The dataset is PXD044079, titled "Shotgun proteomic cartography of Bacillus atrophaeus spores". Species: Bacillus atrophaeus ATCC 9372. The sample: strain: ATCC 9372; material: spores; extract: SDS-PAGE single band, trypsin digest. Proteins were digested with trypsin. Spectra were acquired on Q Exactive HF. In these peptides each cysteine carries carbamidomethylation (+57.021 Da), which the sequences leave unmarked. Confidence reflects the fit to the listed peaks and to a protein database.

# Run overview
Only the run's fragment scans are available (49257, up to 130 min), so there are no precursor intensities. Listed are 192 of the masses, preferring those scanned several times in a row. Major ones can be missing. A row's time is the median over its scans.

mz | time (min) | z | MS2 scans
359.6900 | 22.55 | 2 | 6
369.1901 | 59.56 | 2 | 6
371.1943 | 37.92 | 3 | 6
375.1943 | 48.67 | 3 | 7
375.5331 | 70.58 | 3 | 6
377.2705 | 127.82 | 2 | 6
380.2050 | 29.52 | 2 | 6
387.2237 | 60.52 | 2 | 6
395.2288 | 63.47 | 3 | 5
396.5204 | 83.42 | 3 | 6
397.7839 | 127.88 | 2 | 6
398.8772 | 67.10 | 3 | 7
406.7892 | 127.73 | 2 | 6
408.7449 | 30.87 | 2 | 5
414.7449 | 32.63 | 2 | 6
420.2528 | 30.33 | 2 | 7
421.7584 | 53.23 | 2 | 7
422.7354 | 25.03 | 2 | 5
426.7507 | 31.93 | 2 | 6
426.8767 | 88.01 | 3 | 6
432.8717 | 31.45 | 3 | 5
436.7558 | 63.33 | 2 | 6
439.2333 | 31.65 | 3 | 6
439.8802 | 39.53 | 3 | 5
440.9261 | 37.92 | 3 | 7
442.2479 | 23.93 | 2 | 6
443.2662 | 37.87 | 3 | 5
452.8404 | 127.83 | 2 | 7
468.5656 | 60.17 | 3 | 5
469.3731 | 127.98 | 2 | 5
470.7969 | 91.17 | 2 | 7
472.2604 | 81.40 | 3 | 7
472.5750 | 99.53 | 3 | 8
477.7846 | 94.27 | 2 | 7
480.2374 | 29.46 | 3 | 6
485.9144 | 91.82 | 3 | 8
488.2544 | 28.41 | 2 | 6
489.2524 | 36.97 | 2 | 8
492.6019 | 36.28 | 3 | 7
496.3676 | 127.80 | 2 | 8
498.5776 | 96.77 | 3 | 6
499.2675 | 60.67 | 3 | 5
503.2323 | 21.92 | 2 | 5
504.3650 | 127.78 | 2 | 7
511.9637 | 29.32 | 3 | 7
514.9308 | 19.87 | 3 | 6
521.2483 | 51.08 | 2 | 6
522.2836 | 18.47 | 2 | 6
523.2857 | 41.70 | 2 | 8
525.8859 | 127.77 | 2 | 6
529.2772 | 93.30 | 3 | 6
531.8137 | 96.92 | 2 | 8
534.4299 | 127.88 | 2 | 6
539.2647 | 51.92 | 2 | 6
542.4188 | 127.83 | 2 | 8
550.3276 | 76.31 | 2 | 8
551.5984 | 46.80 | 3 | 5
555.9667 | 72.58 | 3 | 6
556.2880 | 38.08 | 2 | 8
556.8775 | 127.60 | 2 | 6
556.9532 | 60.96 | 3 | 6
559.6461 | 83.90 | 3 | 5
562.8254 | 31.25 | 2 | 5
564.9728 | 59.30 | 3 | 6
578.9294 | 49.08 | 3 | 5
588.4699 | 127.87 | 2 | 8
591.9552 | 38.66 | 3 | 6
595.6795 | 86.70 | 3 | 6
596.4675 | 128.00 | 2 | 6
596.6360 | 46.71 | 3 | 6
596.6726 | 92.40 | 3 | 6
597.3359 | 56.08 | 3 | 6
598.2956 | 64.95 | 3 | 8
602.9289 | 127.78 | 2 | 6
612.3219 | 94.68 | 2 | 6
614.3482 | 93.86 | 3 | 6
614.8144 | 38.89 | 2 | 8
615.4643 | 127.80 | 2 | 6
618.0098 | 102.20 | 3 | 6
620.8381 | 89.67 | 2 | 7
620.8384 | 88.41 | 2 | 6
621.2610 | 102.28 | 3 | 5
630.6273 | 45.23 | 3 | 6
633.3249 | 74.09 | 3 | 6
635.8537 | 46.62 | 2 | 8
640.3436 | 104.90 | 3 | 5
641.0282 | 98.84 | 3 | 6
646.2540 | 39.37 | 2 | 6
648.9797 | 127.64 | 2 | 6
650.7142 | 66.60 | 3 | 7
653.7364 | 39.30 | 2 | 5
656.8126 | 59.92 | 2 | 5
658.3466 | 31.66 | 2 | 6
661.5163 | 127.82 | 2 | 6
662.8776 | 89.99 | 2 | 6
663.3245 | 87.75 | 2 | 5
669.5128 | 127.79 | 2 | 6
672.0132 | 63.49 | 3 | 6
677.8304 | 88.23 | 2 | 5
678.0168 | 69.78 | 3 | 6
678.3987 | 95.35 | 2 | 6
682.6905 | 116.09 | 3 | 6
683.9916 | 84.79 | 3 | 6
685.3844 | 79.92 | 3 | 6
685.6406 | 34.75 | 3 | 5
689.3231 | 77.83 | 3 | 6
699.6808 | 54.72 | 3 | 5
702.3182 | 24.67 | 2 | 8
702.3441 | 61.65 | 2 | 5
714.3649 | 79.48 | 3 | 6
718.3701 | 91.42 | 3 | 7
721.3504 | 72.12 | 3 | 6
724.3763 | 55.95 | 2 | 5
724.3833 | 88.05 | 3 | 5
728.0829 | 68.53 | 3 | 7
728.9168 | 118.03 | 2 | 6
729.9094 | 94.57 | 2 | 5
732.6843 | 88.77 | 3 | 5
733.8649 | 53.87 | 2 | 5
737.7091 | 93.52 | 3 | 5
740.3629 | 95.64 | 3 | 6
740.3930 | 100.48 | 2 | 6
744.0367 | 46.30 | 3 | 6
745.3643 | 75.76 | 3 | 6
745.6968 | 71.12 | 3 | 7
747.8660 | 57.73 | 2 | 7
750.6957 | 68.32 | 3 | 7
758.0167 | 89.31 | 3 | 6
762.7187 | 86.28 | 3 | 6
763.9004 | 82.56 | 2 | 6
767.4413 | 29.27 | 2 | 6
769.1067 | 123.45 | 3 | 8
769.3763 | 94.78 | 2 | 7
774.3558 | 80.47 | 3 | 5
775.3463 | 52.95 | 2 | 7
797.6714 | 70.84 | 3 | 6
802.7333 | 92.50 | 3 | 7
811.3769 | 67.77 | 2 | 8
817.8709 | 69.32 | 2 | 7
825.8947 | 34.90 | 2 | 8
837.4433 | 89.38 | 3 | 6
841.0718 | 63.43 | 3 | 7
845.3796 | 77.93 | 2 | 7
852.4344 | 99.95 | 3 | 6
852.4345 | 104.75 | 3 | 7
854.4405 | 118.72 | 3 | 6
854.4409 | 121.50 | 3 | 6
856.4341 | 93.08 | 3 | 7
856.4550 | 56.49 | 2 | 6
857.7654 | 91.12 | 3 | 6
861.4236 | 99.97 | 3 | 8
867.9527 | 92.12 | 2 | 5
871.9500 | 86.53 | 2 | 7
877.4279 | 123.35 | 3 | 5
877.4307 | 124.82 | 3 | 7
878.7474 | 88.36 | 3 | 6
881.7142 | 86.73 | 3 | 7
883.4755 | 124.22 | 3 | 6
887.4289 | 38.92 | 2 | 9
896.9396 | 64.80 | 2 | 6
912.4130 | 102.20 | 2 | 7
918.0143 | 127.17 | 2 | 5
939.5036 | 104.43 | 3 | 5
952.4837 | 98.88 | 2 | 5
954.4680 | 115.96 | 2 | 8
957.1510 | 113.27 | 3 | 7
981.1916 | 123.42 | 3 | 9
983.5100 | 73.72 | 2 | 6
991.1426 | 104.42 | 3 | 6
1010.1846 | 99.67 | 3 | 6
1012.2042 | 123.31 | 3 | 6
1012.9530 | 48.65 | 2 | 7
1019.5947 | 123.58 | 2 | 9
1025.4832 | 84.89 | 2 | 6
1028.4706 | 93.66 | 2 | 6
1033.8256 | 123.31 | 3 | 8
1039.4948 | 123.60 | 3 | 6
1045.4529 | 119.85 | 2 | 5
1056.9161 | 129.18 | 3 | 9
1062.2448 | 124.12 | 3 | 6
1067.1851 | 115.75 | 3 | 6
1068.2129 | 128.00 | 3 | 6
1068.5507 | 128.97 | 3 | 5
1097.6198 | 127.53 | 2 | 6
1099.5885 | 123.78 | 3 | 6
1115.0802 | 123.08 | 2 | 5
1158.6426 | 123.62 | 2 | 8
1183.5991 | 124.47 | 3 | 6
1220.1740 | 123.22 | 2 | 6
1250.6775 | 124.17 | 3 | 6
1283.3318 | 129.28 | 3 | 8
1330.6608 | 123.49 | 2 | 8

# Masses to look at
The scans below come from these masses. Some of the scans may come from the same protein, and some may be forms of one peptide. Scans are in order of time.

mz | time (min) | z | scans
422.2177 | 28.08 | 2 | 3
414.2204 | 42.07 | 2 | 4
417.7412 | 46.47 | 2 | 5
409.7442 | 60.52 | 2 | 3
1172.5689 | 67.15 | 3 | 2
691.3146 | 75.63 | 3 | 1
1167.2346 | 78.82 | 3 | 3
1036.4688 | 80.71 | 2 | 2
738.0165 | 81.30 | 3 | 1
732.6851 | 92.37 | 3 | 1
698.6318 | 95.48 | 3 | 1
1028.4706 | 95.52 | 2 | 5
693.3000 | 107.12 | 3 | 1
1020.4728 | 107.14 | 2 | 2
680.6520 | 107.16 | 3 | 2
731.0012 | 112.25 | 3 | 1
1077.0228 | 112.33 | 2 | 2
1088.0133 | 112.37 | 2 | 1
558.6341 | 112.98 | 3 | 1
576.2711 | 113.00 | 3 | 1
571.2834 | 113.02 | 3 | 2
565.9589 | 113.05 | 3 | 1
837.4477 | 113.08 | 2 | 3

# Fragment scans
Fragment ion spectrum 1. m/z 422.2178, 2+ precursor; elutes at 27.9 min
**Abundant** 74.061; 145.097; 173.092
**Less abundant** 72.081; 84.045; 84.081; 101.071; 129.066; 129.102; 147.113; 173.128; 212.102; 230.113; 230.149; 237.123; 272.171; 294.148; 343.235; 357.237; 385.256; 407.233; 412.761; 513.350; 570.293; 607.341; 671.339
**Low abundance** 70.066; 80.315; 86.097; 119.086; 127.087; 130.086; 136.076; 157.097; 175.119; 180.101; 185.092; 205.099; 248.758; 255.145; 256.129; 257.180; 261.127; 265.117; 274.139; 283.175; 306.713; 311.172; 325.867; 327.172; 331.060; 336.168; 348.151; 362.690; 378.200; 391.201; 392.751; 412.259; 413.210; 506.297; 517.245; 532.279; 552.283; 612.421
Best candidate: TATYLM(ox)K [99%]
Identified fragments: y1 (147.11); y2 (294.15); y3 (407.23); y4 (570.29); y5 (671.34); b2 (173.09); b3 (274.14); y1-H2O (129.10); y1-NH3 (130.09); y2-CH4SO (230.15); y3-CH4SO (343.24); y4-CH4SO (506.30); y4-H2O (552.28); y5-CH4SO (607.34); y5-H2O(2+) (327.17); y6-H2O(2+) (362.69); b3-H2O (256.13); b5-H2O (532.28); a1 (74.06); a2 (145.10); p-H2O(2+) (413.21); internal TY-CO (237.12); internal LM(ox) (261.13); internal TY (265.12); internal TYL (378.20); imm K-NH3 (84.08); imm L/I (86.10); imm Y (136.08)
Further peaks fit a co-eluting peptide: GATVKIPR [z=2] - b2 (129.07); y1 (175.12); b3 (230.11); y2 (272.17); y3 (385.26); y4 (513.35); y5 (612.42)

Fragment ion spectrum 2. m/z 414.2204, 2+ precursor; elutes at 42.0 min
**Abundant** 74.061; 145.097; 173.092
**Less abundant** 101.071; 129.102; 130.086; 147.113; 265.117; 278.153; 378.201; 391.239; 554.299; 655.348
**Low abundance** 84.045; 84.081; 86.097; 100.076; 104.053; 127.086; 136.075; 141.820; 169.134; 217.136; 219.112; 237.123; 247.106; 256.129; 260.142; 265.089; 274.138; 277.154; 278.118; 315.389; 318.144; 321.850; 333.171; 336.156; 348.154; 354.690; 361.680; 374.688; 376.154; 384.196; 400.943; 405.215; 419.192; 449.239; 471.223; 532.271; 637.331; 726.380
Against scan 1, the neutral mass is about 15.99 Da lighter. The peaks in common include scan 1's b2, b3 and y1. Shifted by that mass: scan 1's y2 to 278.15, y3 to 391.24, y4 to 554.30, y5 to 655.35.
Best candidate: TATYLMK [95%]
Identified fragments: y1 (147.11); y2 (278.15); y3 (391.24); y4 (554.30); y5 (655.35); y6 (726.38); b2 (173.09); b3 (274.14); y1-H2O (129.10); y1-NH3 (130.09); y2-H2O (260.14); y5-H2O (637.33); y6-H2O(2+) (354.69); b3-H2O (256.13); b4-H2O (419.19); b5-H2O (532.27); a1 (74.06); a2 (145.10); p-H2O(2+) (405.22); internal TY-CO (237.12); internal TY-H2O (247.11); internal TY (265.12); internal YL (277.15); internal ATY-H2O (318.14); internal ATY (336.16); internal TYL (378.20); internal ATYL (449.24); imm K-NH3 (84.08); imm L/I (86.10); imm M (104.05); imm Y (136.08)

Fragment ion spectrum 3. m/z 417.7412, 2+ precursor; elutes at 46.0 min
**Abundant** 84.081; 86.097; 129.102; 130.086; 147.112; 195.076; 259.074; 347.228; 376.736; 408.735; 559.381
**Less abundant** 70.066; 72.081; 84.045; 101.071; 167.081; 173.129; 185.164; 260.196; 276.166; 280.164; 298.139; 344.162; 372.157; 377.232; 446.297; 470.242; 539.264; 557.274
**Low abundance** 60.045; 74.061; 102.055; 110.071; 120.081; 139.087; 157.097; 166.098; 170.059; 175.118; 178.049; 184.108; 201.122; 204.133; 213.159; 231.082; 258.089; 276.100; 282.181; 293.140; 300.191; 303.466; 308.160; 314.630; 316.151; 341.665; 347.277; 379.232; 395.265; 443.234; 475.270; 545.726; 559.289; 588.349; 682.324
Best candidate: QM(ox)LVSIK [99%]
Identified fragments: y1 (147.11); y2 (260.20); y3 (347.23); y4 (446.30); y5 (559.38); b2 (276.10); y1-H2O (129.10); y1-NH3 (130.09); b2-H2O (258.09); b2-NH3 (259.07); b3-NH3 (372.16); b4-H2O (470.24); b5-H2O (557.27); a1 (101.07); p-H2O(2+) (408.74); internal SI-CO (173.13); internal LV-CO (185.16); internal SI (201.12); internal LV (213.16); internal LVS-H2O (282.18); internal LVS (300.19); imm S (60.05); imm V (72.08); imm Q-NH3 (84.05); imm K-NH3 (84.08); imm L/I (86.10)

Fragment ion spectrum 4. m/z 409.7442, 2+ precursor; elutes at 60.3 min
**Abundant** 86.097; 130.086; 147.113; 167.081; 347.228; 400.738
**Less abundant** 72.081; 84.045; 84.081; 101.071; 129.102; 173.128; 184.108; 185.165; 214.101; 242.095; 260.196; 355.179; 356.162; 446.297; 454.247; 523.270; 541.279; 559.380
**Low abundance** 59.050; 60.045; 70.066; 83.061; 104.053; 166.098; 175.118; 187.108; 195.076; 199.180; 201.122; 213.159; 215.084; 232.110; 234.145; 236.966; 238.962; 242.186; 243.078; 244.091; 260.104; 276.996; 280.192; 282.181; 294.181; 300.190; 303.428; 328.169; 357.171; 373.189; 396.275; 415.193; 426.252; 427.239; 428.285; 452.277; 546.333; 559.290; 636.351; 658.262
Relative to scan 3, this peptide measures about 15.99 Da lighter. Recurring here: that scan's y1, y2, y3, y4 and y5. Moved by the same mass: scan 3's b2 to 260.10.
Best candidate: QMLVSIK [99%]
Identified fragments: y1 (147.11); y2 (260.20); y3 (347.23); y4 (446.30); y5 (559.38); y5(2+) (280.19); b2 (260.10); b3 (373.19); b5 (559.29); y1-H2O (129.10); y1-NH3 (130.09); y2-H2O (242.19); y4-H2O (428.29); b2-H2O (242.10); b2-NH3 (243.08); b3-H2O (355.18); b3-NH3 (356.16); b4-H2O (454.25); b5-H2O (541.28); a1 (101.07); a2 (232.11); p-H2O(2+) (400.74); internal SI-CO (173.13); internal LV-CO (185.17); internal VS (187.11); internal SI (201.12); internal LV (213.16); internal LVS-H2O (282.18); internal LVS (300.19); imm S (60.05); imm V (72.08); imm Q-NH3 (84.05); imm K-NH3 (84.08); imm L/I (86.10); imm M (104.05)

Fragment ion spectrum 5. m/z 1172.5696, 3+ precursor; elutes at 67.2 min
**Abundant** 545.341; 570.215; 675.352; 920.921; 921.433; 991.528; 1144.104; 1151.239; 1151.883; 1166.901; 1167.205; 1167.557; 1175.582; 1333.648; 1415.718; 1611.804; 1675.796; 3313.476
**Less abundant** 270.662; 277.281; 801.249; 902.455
Best candidate: EDNQTVYGMKPSQPHKPLQSM(ox)TDINDGLISR [60%]
Identified fragments: y5 (545.34); y15 (1675.80); y16(2+) (902.46); y21(2+) (1175.58); y24(2+) (1333.65); b16(2+) (920.92); y15-CH4SO (1611.80); b5-H2O (570.22); internal PSQPHK (675.35)

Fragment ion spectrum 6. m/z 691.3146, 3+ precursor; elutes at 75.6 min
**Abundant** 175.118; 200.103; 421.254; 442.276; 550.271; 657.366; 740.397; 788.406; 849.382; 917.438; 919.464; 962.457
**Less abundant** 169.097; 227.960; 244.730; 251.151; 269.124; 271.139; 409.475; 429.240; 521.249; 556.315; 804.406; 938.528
Best candidate: AQASMM(ox)TM(ox)ASLEMTNPAVR [35%]; else AQASM(ox)MTM(ox)ASLEMTNPAVR [30%]; else AQASM(ox)M(ox)TMASLEMTNPAVR [25%]
Positional isomers that this scan does not fully resolve.
Identified fragments, taking the likeliest candidate: y1 (175.12); y4 (442.28); y5 (556.32); y6 (657.37); y7 (788.41); b2 (200.10); b3 (271.14); internal PA (169.10)

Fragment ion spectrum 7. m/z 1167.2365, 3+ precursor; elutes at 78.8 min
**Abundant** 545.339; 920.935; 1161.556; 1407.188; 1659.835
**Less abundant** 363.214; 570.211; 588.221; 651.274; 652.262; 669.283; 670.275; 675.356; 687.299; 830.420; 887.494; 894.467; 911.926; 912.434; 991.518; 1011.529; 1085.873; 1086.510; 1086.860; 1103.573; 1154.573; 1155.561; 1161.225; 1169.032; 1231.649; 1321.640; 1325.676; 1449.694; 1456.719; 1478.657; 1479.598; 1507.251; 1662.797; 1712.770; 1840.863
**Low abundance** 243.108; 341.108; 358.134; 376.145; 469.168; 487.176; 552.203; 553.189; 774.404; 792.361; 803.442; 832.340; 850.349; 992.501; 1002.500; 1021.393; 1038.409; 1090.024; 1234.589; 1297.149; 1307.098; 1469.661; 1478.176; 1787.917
Best candidate: EDNQTVYGMKPSQPHKPLQSMTDINDGLISR [99%]
Identified fragments: y5 (545.34); y7 (774.40); y8 (887.49); y10 (1103.57); y11 (1234.59); y12 (1321.64); y13 (1449.69); y15 (1659.84); y15(2+) (830.42); y16 (1787.92); y16(2+) (894.47); y18(2+) (1011.53); y22(2+) (1231.65); y23(2+) (1297.15); y24(2+) (1325.68); y25(2+) (1407.19); y26(2+) (1456.72); y27(2+) (1507.25); y29(3+) (1085.87); b4 (487.18); b5 (588.22); b6 (687.30); b7 (850.35); b9 (1038.41); b13 (1478.66); b15 (1712.77); b16 (1840.86); b16(2+) (920.94); b19(2+) (1090.02); b23(2+) (1307.10); b26(2+) (1478.18); y18-H2O(2+) (1002.50); b3-H2O (341.11); b4-H2O (469.17); b5-H2O (570.21); b6-H2O (669.28); b6-NH3 (670.28); b7-H2O (832.34); b9-NH3 (1021.39); b16-H2O(2+) (911.93); b16-NH3(2+) (912.43); b26-NH3(2+) (1469.66); p-H2O(3+) (1161.23); p-NH3(3+) (1161.56); internal NQ (243.11); internal DNQ (358.13); internal PHK (363.21); internal PSQPHK (675.36)

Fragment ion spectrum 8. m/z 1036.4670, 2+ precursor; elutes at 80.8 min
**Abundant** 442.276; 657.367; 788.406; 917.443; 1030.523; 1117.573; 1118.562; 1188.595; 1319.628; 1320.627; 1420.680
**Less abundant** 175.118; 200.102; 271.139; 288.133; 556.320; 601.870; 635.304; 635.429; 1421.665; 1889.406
Best candidate: AQASM(ox)M(ox)TMASLEMTNPAVR [99%]
Identified fragments: y1 (175.12); y4 (442.28); y5 (556.32); y6 (657.37); y7 (788.41); y8 (917.44); y9 (1030.52); y10 (1117.57); y11 (1188.60); y12 (1319.63); y13 (1420.68); b2 (200.10); b3 (271.14); y12 isotope (1320.63)

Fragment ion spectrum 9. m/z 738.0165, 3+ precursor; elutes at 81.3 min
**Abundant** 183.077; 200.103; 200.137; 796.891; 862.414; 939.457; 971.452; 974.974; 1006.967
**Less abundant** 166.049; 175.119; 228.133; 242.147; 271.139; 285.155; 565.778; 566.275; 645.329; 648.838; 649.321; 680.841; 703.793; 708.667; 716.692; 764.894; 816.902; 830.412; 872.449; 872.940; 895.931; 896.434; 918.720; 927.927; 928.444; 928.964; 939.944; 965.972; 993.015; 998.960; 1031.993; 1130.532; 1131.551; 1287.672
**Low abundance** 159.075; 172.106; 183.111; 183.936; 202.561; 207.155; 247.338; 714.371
Relative to scan 8, the neutral mass is about 140.11 Da heavier. The peaks in common include that scan's b2, b3 and y1.
Best candidate: AQASMMTMASLEM(ox)TNPAVRR [85%]
Identified fragments: y1 (175.12); y11(2+) (645.33); y12(2+) (680.84); y14(2+) (796.89); y15(2+) (862.41); y16(2+) (927.93); y17(2+) (971.45); y18(2+) (1006.97); b2 (200.10); b3 (271.14); y14-CH4SO(2+) (764.89); y15-CH4SO(2+) (830.41); y16-CH4SO(2+) (895.93); y18-CH4SO(2+) (974.97); b2-NH3 (183.08); a2 (172.11); y16-CH4SO(2+) isotope (896.43)

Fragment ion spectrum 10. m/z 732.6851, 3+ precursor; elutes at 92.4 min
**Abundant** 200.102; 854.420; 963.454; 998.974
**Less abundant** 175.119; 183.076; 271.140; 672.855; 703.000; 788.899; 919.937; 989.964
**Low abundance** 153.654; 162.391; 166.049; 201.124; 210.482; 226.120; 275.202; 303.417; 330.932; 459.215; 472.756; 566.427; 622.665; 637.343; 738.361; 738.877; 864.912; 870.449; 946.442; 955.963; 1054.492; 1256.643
Relative to scan 9, this peptide measures about 15.99 Da lighter. The peaks in common include that scan's b2, b3 and y1. Shifted by that mass, divided by the ion's charge: scan 9's y12(2+) to 672.86, y14(2+) to 788.90, y15(2+) to 854.42, y16(2+) to 919.94, y17(2+) to 963.45.
Best candidate: AQASMMTMASLEMTNPAVRR [90%]
Identified fragments: y1 (175.12); y8(2+) (472.76); y12(2+) (672.86); y14(2+) (788.90); y15(2+) (854.42); y16(2+) (919.94); y17(2+) (963.45); y18(2+) (998.97); b2 (200.10); b3 (271.14); y11-NH3 (1256.64); y18-H2O(2+) (989.96); y19-NH3(2+) (1054.49); b2-NH3 (183.08); internal SL (201.12)

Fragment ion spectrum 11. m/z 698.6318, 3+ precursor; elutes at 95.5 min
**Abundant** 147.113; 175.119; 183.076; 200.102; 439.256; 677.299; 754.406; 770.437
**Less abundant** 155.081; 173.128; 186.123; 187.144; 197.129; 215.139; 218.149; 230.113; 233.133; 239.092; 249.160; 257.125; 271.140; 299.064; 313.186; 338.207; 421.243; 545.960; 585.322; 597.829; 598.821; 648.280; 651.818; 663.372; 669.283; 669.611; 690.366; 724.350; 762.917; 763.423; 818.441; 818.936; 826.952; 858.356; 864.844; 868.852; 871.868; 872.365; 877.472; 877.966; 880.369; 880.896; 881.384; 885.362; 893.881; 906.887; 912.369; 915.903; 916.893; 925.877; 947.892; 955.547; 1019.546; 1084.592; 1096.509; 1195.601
Best candidate: not identified

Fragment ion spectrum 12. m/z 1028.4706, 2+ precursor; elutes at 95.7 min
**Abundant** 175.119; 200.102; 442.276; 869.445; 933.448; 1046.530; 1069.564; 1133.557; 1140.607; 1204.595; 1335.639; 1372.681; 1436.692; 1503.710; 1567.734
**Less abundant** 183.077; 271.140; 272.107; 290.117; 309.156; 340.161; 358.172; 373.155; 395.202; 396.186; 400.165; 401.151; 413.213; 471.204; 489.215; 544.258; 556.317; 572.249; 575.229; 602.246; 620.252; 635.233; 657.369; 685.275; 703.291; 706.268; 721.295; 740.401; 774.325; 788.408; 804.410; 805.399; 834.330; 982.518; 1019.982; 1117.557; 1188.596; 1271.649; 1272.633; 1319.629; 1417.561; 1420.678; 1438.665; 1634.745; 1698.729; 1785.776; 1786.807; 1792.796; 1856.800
Relative to scan 8, the neutral mass is about 15.99 Da lighter. Shared peaks include scan 8's b2, b3, y1, y4, y5 and y6.
Best candidate: AQASMMTMASLEM(ox)TNPAVR [99%]
Identified fragments: y1 (175.12); y4 (442.28); y5 (556.32); y6 (657.37); y7 (804.41); y8 (933.45); y9 (1046.53); y10 (1133.56); y11 (1204.60); y12 (1335.64); y13 (1436.69); y14 (1567.73); y16 (1785.78); b2 (200.10); b3 (271.14); b4 (358.17); b5 (489.22); b6 (620.25); b7 (721.30); y7-CH4SO (740.40); y8-CH4SO (869.45); y10-CH4SO (1069.56); y11-CH4SO (1140.61); y12-CH4SO (1271.65); y13-CH4SO (1372.68); b2-NH3 (183.08); b4-H2O (340.16); b5-H2O (471.20); b6-H2O (602.25); b7-H2O (703.29); b8-H2O (834.33); internal ASM-H2O (272.11); internal ASM (290.12)

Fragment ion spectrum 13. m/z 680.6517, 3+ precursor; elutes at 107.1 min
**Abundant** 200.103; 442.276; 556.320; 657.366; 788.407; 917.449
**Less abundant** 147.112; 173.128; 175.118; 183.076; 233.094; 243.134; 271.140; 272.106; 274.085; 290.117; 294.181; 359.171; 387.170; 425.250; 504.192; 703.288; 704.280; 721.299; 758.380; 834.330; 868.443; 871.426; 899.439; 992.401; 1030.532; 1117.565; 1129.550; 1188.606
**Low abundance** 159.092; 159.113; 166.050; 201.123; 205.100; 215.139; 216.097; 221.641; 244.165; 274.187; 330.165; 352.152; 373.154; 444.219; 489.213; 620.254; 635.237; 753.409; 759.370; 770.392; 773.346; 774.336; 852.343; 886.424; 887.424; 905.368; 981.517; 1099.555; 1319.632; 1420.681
Relative to scan 12, the neutral mass is about 15.99 Da lighter. Recurring here: that scan's b3, b5, b6, b7, y1, y4, y5 and y6. Shifted by that mass: that scan's y7 to 788.41, y8 to 917.45, y9 to 1030.53, y10 to 1117.57, y11 to 1188.61.
Best candidate: AQASMMTMASLEMTNPAVR [99%]
Identified fragments: y1 (175.12); y2 (274.19); y4 (442.28); y4(2+) (221.64); y5 (556.32); y6 (657.37); y7 (788.41); y8 (917.45); y9 (1030.53); y10 (1117.57); y11 (1188.61); y12 (1319.63); y13 (1420.68); b2 (200.10); b3 (271.14); b5 (489.21); b6 (620.25); b7 (721.30); b8 (852.34); y4-NH3 (425.25); y7-H2O (770.39); y8-H2O (899.44); y10-H2O (1099.56); b2-NH3 (183.08); b7-H2O (703.29); b8-H2O (834.33); b9-H2O (905.37); b10-H2O (992.40); internal SL-CO (173.13); internal SL (201.12); internal MT-CO (205.10); internal LE-CO (215.14); internal TN (216.10); internal MT (233.09); internal LE (243.13); internal ASM-H2O (272.11); internal ASM (290.12); internal SLE (330.17)

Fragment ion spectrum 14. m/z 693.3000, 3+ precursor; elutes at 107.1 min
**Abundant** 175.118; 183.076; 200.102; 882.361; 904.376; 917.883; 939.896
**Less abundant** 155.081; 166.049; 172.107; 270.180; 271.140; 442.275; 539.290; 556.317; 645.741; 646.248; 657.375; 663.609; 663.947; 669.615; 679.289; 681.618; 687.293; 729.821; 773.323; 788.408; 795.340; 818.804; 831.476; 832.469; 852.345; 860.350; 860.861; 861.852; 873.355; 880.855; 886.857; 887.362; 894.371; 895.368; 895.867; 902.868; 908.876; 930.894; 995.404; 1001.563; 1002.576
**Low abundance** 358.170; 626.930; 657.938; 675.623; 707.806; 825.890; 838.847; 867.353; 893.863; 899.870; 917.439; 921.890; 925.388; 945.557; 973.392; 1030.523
Best candidate: no peptide assigned

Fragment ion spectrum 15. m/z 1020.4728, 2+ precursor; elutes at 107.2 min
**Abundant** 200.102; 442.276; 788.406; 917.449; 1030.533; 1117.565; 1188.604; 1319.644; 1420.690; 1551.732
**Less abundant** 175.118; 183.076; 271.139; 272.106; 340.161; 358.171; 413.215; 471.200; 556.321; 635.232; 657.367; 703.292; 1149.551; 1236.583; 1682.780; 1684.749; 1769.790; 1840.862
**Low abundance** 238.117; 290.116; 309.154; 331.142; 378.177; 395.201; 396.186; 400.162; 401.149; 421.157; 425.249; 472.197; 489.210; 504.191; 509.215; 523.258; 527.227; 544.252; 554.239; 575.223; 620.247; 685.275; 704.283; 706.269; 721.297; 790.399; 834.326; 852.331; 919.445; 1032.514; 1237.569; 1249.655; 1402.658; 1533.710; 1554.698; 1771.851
The same neutral mass as scan 13, in a different charge state and at about the same time. Recurring here: that scan's y6, y7, y8, y9, y10, y11, y12 and y13.
Best candidate: AQASMMTMASLEMTNPAVR [99%]
Identified fragments: y1 (175.12); y4 (442.28); y5 (556.32); y6 (657.37); y7 (788.41); y8 (917.45); y9 (1030.53); y10 (1117.57); y11 (1188.60); y12 (1319.64); y13 (1420.69); y14 (1551.73); y15 (1682.78); y16 (1769.79); b2 (200.10); b3 (271.14); b4 (358.17); b5 (489.21); b6 (620.25); b7 (721.30); b8 (852.33); y4-NH3 (425.25); y14-H2O (1533.71); b2-NH3 (183.08); b4-H2O (340.16); b5-H2O (471.20); b7-H2O (703.29); b8-H2O (834.33); internal ASM-H2O (272.11); internal ASM (290.12); internal ASMM (421.16)

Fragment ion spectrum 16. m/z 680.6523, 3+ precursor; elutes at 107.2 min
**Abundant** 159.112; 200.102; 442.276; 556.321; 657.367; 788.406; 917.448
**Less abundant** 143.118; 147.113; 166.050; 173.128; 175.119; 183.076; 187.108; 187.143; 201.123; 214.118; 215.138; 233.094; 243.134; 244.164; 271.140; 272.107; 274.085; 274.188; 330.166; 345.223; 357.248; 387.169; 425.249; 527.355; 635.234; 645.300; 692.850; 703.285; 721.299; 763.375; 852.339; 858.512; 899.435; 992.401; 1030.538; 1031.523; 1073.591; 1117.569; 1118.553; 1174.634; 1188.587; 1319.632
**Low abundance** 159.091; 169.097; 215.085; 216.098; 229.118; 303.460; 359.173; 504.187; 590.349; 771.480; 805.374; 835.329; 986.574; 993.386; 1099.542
The same precursor as scan 13 and at about the same time. Shared peaks include scan 13's y5, y6, y7, y8, y9, y10, y11 and y12.
Best candidate: AQASMMTMASLEMTNPAVR [99%]
Identified fragments: y1 (175.12); y2 (274.19); y3 (345.22); y4 (442.28); y5 (556.32); y6 (657.37); y7 (788.41); y8 (917.45); y9 (1030.54); y10 (1117.57); y11 (1188.59); y12 (1319.63); b2 (200.10); b3 (271.14); b7 (721.30); b8 (852.34); y4-NH3 (425.25); y8-H2O (899.44); y10-H2O (1099.54); b2-NH3 (183.08); b7-H2O (703.29); b10-H2O (992.40); b10-NH3 (993.39); internal PA (169.10); internal SL-CO (173.13); internal SL (201.12); internal MT-H2O (215.09); internal LE-CO (215.14); internal TN (216.10); internal MT (233.09); internal LE (243.13); internal SLE (330.17)

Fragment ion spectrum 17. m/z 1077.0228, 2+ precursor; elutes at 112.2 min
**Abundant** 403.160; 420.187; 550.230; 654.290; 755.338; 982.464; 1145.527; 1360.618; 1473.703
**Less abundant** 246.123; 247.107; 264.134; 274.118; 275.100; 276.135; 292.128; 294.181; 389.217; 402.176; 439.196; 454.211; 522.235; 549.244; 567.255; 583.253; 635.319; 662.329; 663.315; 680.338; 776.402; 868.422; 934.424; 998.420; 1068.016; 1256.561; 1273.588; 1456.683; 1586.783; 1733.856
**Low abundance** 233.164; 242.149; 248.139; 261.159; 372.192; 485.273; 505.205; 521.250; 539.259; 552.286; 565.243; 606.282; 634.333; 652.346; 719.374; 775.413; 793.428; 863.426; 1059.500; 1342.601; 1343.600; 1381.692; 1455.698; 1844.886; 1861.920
Best candidate: QYQFILSQYNLTAECFK [99%]
Identified fragments: y2 (294.18); y3 (454.21); y4 (583.25); y5 (654.29); y6 (755.34); y7 (868.42); y8 (982.46); y9 (1145.53); y10 (1273.59); y11 (1360.62); y12 (1473.70); y13 (1586.78); y14 (1733.86); y15 (1861.92); b2 (292.13); b3 (420.19); b4 (567.26); b5 (680.34); b6 (793.43); y4-H2O (565.24); y10-NH3 (1256.56); y11-H2O (1342.60); y11-NH3 (1343.60); y12-H2O (1455.70); y12-NH3 (1456.68); y15-NH3 (1844.89); b2-H2O (274.12); b2-NH3 (275.10); b3-H2O (402.18); b3-NH3 (403.16); b4-H2O (549.24); b4-NH3 (550.23); b5-H2O (662.33); b5-NH3 (663.32); b6-H2O (775.41); b6-NH3 (776.40); b7-NH3 (863.43); a2 (264.13); a4 (539.26); a5 (652.35); p-H2O(2+) (1068.02); internal FI-CO (233.16); internal QF-CO (248.14); internal FI (261.16); internal QF (276.14); internal QFI (389.22); internal YQF (439.20)

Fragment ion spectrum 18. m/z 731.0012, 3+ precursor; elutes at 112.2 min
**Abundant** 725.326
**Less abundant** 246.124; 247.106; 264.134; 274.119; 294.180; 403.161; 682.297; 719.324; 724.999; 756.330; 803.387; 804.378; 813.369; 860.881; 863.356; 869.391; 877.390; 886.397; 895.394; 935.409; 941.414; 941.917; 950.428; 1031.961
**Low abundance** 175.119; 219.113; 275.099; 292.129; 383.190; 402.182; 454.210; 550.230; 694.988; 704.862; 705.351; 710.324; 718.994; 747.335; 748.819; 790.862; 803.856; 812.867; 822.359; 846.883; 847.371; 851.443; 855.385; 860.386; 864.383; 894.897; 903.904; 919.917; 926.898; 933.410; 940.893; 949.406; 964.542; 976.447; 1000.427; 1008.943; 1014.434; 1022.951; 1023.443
Best candidate: QYQFILSQYNLTAECFK plus a calcium ion in place of two protons (+37.947 Da), site not determined [40%]
Identified fragments: y2 (294.18); y3 (454.21); y12(2+) (756.33); y13(2+) (812.87); y14(2+) (886.40); y15(2+) (950.43); y16(2+) (1031.96); b2 (292.13); y13-H2O(2+) (803.86); y14-H2O(2+) (877.39); y15-NH3(2+) (941.92); y16-H2O(2+) (1022.95); y16-NH3(2+) (1023.44); b2-H2O (274.12); b2-NH3 (275.10); b3-NH3 (403.16); b4-NH3 (550.23); a2 (264.13); p-H2O(3+) (725.00); p-NH3(3+) (725.33); y13(2+) isotope (813.37)

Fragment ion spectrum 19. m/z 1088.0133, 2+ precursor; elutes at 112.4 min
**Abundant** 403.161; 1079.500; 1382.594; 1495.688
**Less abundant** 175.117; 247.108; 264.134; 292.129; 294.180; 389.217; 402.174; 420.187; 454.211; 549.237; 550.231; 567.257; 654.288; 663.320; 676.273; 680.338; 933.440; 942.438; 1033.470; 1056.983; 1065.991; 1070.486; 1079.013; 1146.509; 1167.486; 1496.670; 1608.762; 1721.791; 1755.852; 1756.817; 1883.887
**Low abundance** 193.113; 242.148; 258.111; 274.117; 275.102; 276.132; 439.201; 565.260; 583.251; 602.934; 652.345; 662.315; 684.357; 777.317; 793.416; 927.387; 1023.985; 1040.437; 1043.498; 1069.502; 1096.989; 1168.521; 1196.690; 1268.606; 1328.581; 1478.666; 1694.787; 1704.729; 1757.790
Relative to scan 17, this peptide measures about 21.98 Da heavier. Shared peaks include that scan's b2, b3, b4, b5, b6, y2 and y3. Moved by the same mass: that scan's y5 to 676.27, y6 to 777.32, y11 to 1382.59, y12 to 1495.69, y13 to 1608.76.
Best candidate: QYQFILSQYNLTAECFK with a sodium ion in place of a proton (+21.982 Da) (unlocalised) [90%]
Identified fragments: y2 (294.18); y3 (454.21); y5 (676.27); y6 (777.32); y11 (1382.59); y12 (1495.69); y13 (1608.76); y14 (1755.85); y15 (1883.89); y15(2+) (942.44); y16(2+) (1023.99); b2 (292.13); b3 (420.19); b4 (567.26); b5 (680.34); b6 (793.42); b14 (1721.79); y12-NH3 (1478.67); y15-H2O(2+) (933.44); b2-H2O (274.12); b2-NH3 (275.10); b3-H2O (402.17); b3-NH3 (403.16); b4-H2O (549.24); b4-NH3 (550.23); b5-NH3 (663.32); b10-NH3 (1268.61); a2 (264.13); a5 (652.35); p-H2O(2+) (1079.01); p-NH3(2+) (1079.50); internal QF (276.13); internal QFI (389.22)

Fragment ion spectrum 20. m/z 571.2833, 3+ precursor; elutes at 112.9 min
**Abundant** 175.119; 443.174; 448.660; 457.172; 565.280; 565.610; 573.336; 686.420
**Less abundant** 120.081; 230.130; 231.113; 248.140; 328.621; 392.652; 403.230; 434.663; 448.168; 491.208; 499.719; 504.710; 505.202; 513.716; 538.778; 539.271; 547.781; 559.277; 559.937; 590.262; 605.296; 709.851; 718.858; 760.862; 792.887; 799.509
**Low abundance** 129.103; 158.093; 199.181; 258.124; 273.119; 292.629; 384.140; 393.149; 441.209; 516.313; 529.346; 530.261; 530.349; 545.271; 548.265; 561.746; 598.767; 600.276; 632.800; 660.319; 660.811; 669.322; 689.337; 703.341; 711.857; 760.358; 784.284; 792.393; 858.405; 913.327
Best candidate: QFVQDQELLGILDR + a calcium ion in place of two protons (+37.947 Da) (site open) [90%]
Identified fragments: y1 (175.12); y3 (403.23); y4 (516.31); y5 (573.34); y6 (686.42); y7 (799.51); y10(2+) (605.30); y11(2+) (669.32); y12(2+) (718.86); y13(2+) (792.39); y1-NH3 (158.09); y2-NH3 (273.12); y11-H2O(2+) (660.32); y11-NH3(2+) (660.81); y12-H2O(2+) (709.85); b2-H2O (258.12); a2 (248.14); p-H2O(3+) (565.28); p-NH3(3+) (565.61); imm F (120.08); y13(2+) isotope (792.89)

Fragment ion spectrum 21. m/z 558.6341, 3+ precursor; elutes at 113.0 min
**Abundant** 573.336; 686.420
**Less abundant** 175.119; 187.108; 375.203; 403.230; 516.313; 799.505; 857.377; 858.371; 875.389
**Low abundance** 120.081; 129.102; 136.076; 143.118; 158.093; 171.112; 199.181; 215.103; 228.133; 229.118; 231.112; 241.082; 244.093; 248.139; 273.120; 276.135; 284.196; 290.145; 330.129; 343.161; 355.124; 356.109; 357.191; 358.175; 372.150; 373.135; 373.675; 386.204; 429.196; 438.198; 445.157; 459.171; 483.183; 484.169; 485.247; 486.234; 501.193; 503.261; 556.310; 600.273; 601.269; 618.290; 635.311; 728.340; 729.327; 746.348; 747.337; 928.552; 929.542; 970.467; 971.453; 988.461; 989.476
Compared with scan 20, this peptide measures about 37.95 Da lighter. The peaks in common include that scan's y1, y3, y4, y5, y6 and y7.
Best candidate: QFVQDQELLGILDR [99%]
Identified fragments: y1 (175.12); y2 (290.15); y3 (403.23); y4 (516.31); y5 (573.34); y6 (686.42); y7 (799.51); y8 (928.55); b2 (276.14); b3 (375.20); b4 (503.26); b5 (618.29); b6 (746.35); b7 (875.39); y1-NH3 (158.09); y2-NH3 (273.12); y3-NH3 (386.20); y5-NH3 (556.31); b3-H2O (357.19); b3-NH3 (358.18); b4-H2O (485.25); b4-NH3 (486.23); b5-H2O (600.27); b6-H2O (728.34); b6-NH3 (729.33); b7-H2O (857.38); b7-NH3 (858.37); b8-H2O (970.47); b8-NH3 (971.45); a2 (248.14); internal LG-CO (143.12); internal LG (171.11); internal VQ (228.13); internal LD (229.12); internal QD (244.09); internal LLG (284.20); internal VQD (343.16); internal DQE-H2O (355.12); internal QDQ (372.15); internal DQE (373.14); internal QDQE (501.19); imm F (120.08)

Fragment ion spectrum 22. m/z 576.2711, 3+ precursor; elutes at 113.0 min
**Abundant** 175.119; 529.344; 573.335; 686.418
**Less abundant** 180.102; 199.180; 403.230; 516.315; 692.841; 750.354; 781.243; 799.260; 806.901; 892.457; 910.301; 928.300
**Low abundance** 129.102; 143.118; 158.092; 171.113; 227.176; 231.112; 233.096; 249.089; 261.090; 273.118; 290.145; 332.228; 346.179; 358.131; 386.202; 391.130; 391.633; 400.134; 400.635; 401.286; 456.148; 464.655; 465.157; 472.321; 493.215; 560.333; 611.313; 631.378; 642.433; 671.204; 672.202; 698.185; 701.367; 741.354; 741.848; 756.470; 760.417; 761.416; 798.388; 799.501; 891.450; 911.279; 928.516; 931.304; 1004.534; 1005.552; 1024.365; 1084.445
Compared with scan 21, this peptide measures about 52.91 Da heavier. The peaks in common include that scan's y1, y2, y3, y4, y5, y6 and y7. Moved by the same mass: scan 21's b5 to 671.20, b6 to 799.26, b7 to 928.30.
Best candidate: QFVQDQELLGILDR, carrying an iron(III) ion in place of three protons (+52.911 Da) at an undetermined site [90%]
Identified fragments: y1 (175.12); y2 (290.15); y3 (403.23); y4 (516.32); y5 (573.34); y6 (686.42); y7 (799.50); b5 (671.20); b6 (799.26); b7 (928.30); y1-NH3 (158.09); y2-NH3 (273.12); y3-NH3 (386.20); b6-H2O (781.24); b7-NH3 (911.28); b8-NH3 (1024.37); internal LG-CO (143.12); internal LG (171.11); internal LL-CO (199.18); internal LL (227.18)

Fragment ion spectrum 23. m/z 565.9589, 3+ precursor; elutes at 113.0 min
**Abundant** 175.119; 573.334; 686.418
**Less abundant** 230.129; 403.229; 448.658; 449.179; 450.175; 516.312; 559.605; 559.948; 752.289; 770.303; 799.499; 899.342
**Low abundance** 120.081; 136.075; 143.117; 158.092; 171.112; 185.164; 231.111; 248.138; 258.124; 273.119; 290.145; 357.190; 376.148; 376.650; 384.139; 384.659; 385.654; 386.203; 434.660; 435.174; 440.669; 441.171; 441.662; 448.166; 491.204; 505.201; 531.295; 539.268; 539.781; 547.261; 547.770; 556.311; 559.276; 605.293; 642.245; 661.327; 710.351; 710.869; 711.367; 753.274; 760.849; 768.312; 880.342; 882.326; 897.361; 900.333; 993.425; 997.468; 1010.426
Compared with scan 21, this peptide measures about 21.97 Da heavier. Recurring here: scan 21's y1, y2, y3, y4, y5, y6 and y7. Moved by the same mass: scan 21's b7 to 897.36.
Best candidate: QFVQDQELLGILDR with a sodium ion in place of a proton (+21.982 Da) (unlocalised) [90%]
Identified fragments: y1 (175.12); y2 (290.15); y3 (403.23); y4 (516.31); y5 (573.33); y6 (686.42); y7 (799.50); y12(2+) (710.87); b7 (897.36); y1-NH3 (158.09); y2-NH3 (273.12); y3-NH3 (386.20); y5-NH3 (556.31); b2-H2O (258.12); b3-H2O (357.19); b7-NH3 (880.34); b8-NH3 (993.43); a2 (248.14); internal LG-CO (143.12); internal LG (171.11); imm F (120.08); y12(2+) isotope (711.37)

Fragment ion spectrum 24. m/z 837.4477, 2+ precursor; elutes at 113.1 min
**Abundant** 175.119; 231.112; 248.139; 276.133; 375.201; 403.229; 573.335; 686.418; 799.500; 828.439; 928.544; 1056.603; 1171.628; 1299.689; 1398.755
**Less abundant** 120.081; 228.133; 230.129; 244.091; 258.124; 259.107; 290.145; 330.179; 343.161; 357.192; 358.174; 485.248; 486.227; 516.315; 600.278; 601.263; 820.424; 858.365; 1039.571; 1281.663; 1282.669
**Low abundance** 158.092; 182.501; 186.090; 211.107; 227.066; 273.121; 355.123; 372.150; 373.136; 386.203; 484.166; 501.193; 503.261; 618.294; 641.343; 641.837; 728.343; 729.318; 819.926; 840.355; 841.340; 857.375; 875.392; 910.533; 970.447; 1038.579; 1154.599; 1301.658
The same neutral mass as scan 21, in a different charge state and at about the same time. The peaks in common include that scan's y1, y2, y3, y4, y5, y6, y7 and y8.
Best candidate: QFVQDQELLGILDR [99%]
Identified fragments: y1 (175.12); y2 (290.15); y3 (403.23); y4 (516.32); y5 (573.34); y6 (686.42); y7 (799.50); y8 (928.54); y9 (1056.60); y10 (1171.63); y11 (1299.69); y12 (1398.76); b2 (276.13); b3 (375.20); b4 (503.26); b7 (875.39); y1-NH3 (158.09); y2-NH3 (273.12); y3-NH3 (386.20); y8-H2O (910.53); y9-NH3 (1039.57); y10-NH3 (1154.60); y11-NH3 (1282.67); y11-H2O(2+) (641.34); y11-NH3(2+) (641.84); b2-H2O (258.12); b2-NH3 (259.11); b3-H2O (357.19); b3-NH3 (358.17); b4-H2O (485.25); b5-H2O (600.28); b5-NH3 (601.26); b6-NH3 (729.32); b7-H2O (857.38); b7-NH3 (858.37); a2 (248.14); p-H2O(2+) (828.44); internal VQ (228.13); internal QD (244.09); internal VQD (343.16); internal DQE-H2O (355.12); internal QDQ (372.15); internal DQE (373.14); internal QDQE (501.19); imm F (120.08)

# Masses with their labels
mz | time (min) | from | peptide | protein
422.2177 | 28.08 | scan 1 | TATYLM(ox)K | Spore coat protein (A0ABM5LUP9)
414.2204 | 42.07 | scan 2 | TATYLMK | Spore coat protein (A0ABM5LUP9)
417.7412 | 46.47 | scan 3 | QM(ox)LVSIK | Spore coat protein (A0ABM5LUP9)
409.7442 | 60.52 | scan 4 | QMLVSIK | Spore coat protein (A0ABM5LUP9)
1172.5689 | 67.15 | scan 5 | EDNQTVYGMKPSQPHKPLQSM(ox)TDINDGLISR (uncertain) | Spore coat protein (A0ABM5LUP9), if the peptide is right
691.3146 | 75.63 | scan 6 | AQASMM(ox)TM(ox)ASLEMTNPAVR (site uncertain) | Spore coat protein (A0ABM5LUP9)
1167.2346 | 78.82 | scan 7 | EDNQTVYGMKPSQPHKPLQSMTDINDGLISR | Spore coat protein (A0ABM5LUP9)
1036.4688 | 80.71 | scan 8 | AQASM(ox)M(ox)TMASLEMTNPAVR | Spore coat protein (A0ABM5LUP9)
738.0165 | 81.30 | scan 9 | AQASMMTMASLEM(ox)TNPAVRR | Spore coat protein (A0ABM5LUP9)
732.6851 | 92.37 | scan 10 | AQASMMTMASLEMTNPAVRR | Spore coat protein (A0ABM5LUP9)
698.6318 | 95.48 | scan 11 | unknown | -
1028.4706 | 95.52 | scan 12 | AQASMMTMASLEM(ox)TNPAVR | Spore coat protein (A0ABM5LUP9)
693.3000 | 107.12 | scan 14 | unknown | -
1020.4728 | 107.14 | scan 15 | AQASMMTMASLEMTNPAVR | Spore coat protein (A0ABM5LUP9)
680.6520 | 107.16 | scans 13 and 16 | AQASMMTMASLEMTNPAVR | Spore coat protein (A0ABM5LUP9)
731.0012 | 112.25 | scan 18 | QYQFILSQYNLTAECFK and a calcium ion in place of two protons (+37.947 Da), position not fixed by the fragments (only a guess) | Spore coat protein (A0ABM5LUP9), if the peptide is right
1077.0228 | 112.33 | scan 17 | QYQFILSQYNLTAECFK | Spore coat protein (A0ABM5LUP9)
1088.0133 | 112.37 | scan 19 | QYQFILSQYNLTAECFK and a sodium ion in place of a proton (+21.982 Da), position not fixed by the fragments | Spore coat protein (A0ABM5LUP9)
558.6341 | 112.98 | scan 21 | QFVQDQELLGILDR | Spore coat protein (A0ABM5LUP9)
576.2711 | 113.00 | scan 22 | QFVQDQELLGILDR with an iron(III) ion in place of three protons (+52.911 Da); the site is not settled | Spore coat protein (A0ABM5LUP9)
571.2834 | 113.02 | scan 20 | QFVQDQELLGILDR with a calcium ion in place of two protons (+37.947 Da); the site is not settled | Spore coat protein (A0ABM5LUP9)
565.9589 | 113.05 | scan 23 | QFVQDQELLGILDR and a sodium ion in place of a proton (+21.982 Da), position not fixed by the fragments | Spore coat protein (A0ABM5LUP9)
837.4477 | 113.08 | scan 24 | QFVQDQELLGILDR | Spore coat protein (A0ABM5LUP9)

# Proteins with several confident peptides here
- Scans 1, 2, 3, 4, 6, 7, 8, 9, 10, 12, 13, 15, 16, 17, 19, 20, 21, 22, 23 and 24: 7 peptides of Spore coat protein (BATR1942_02180, A0ABM5LUP9). These scans cover residues 23-53 and 62-126 of its 191 residues. Scans 5 and 18 may belong here too.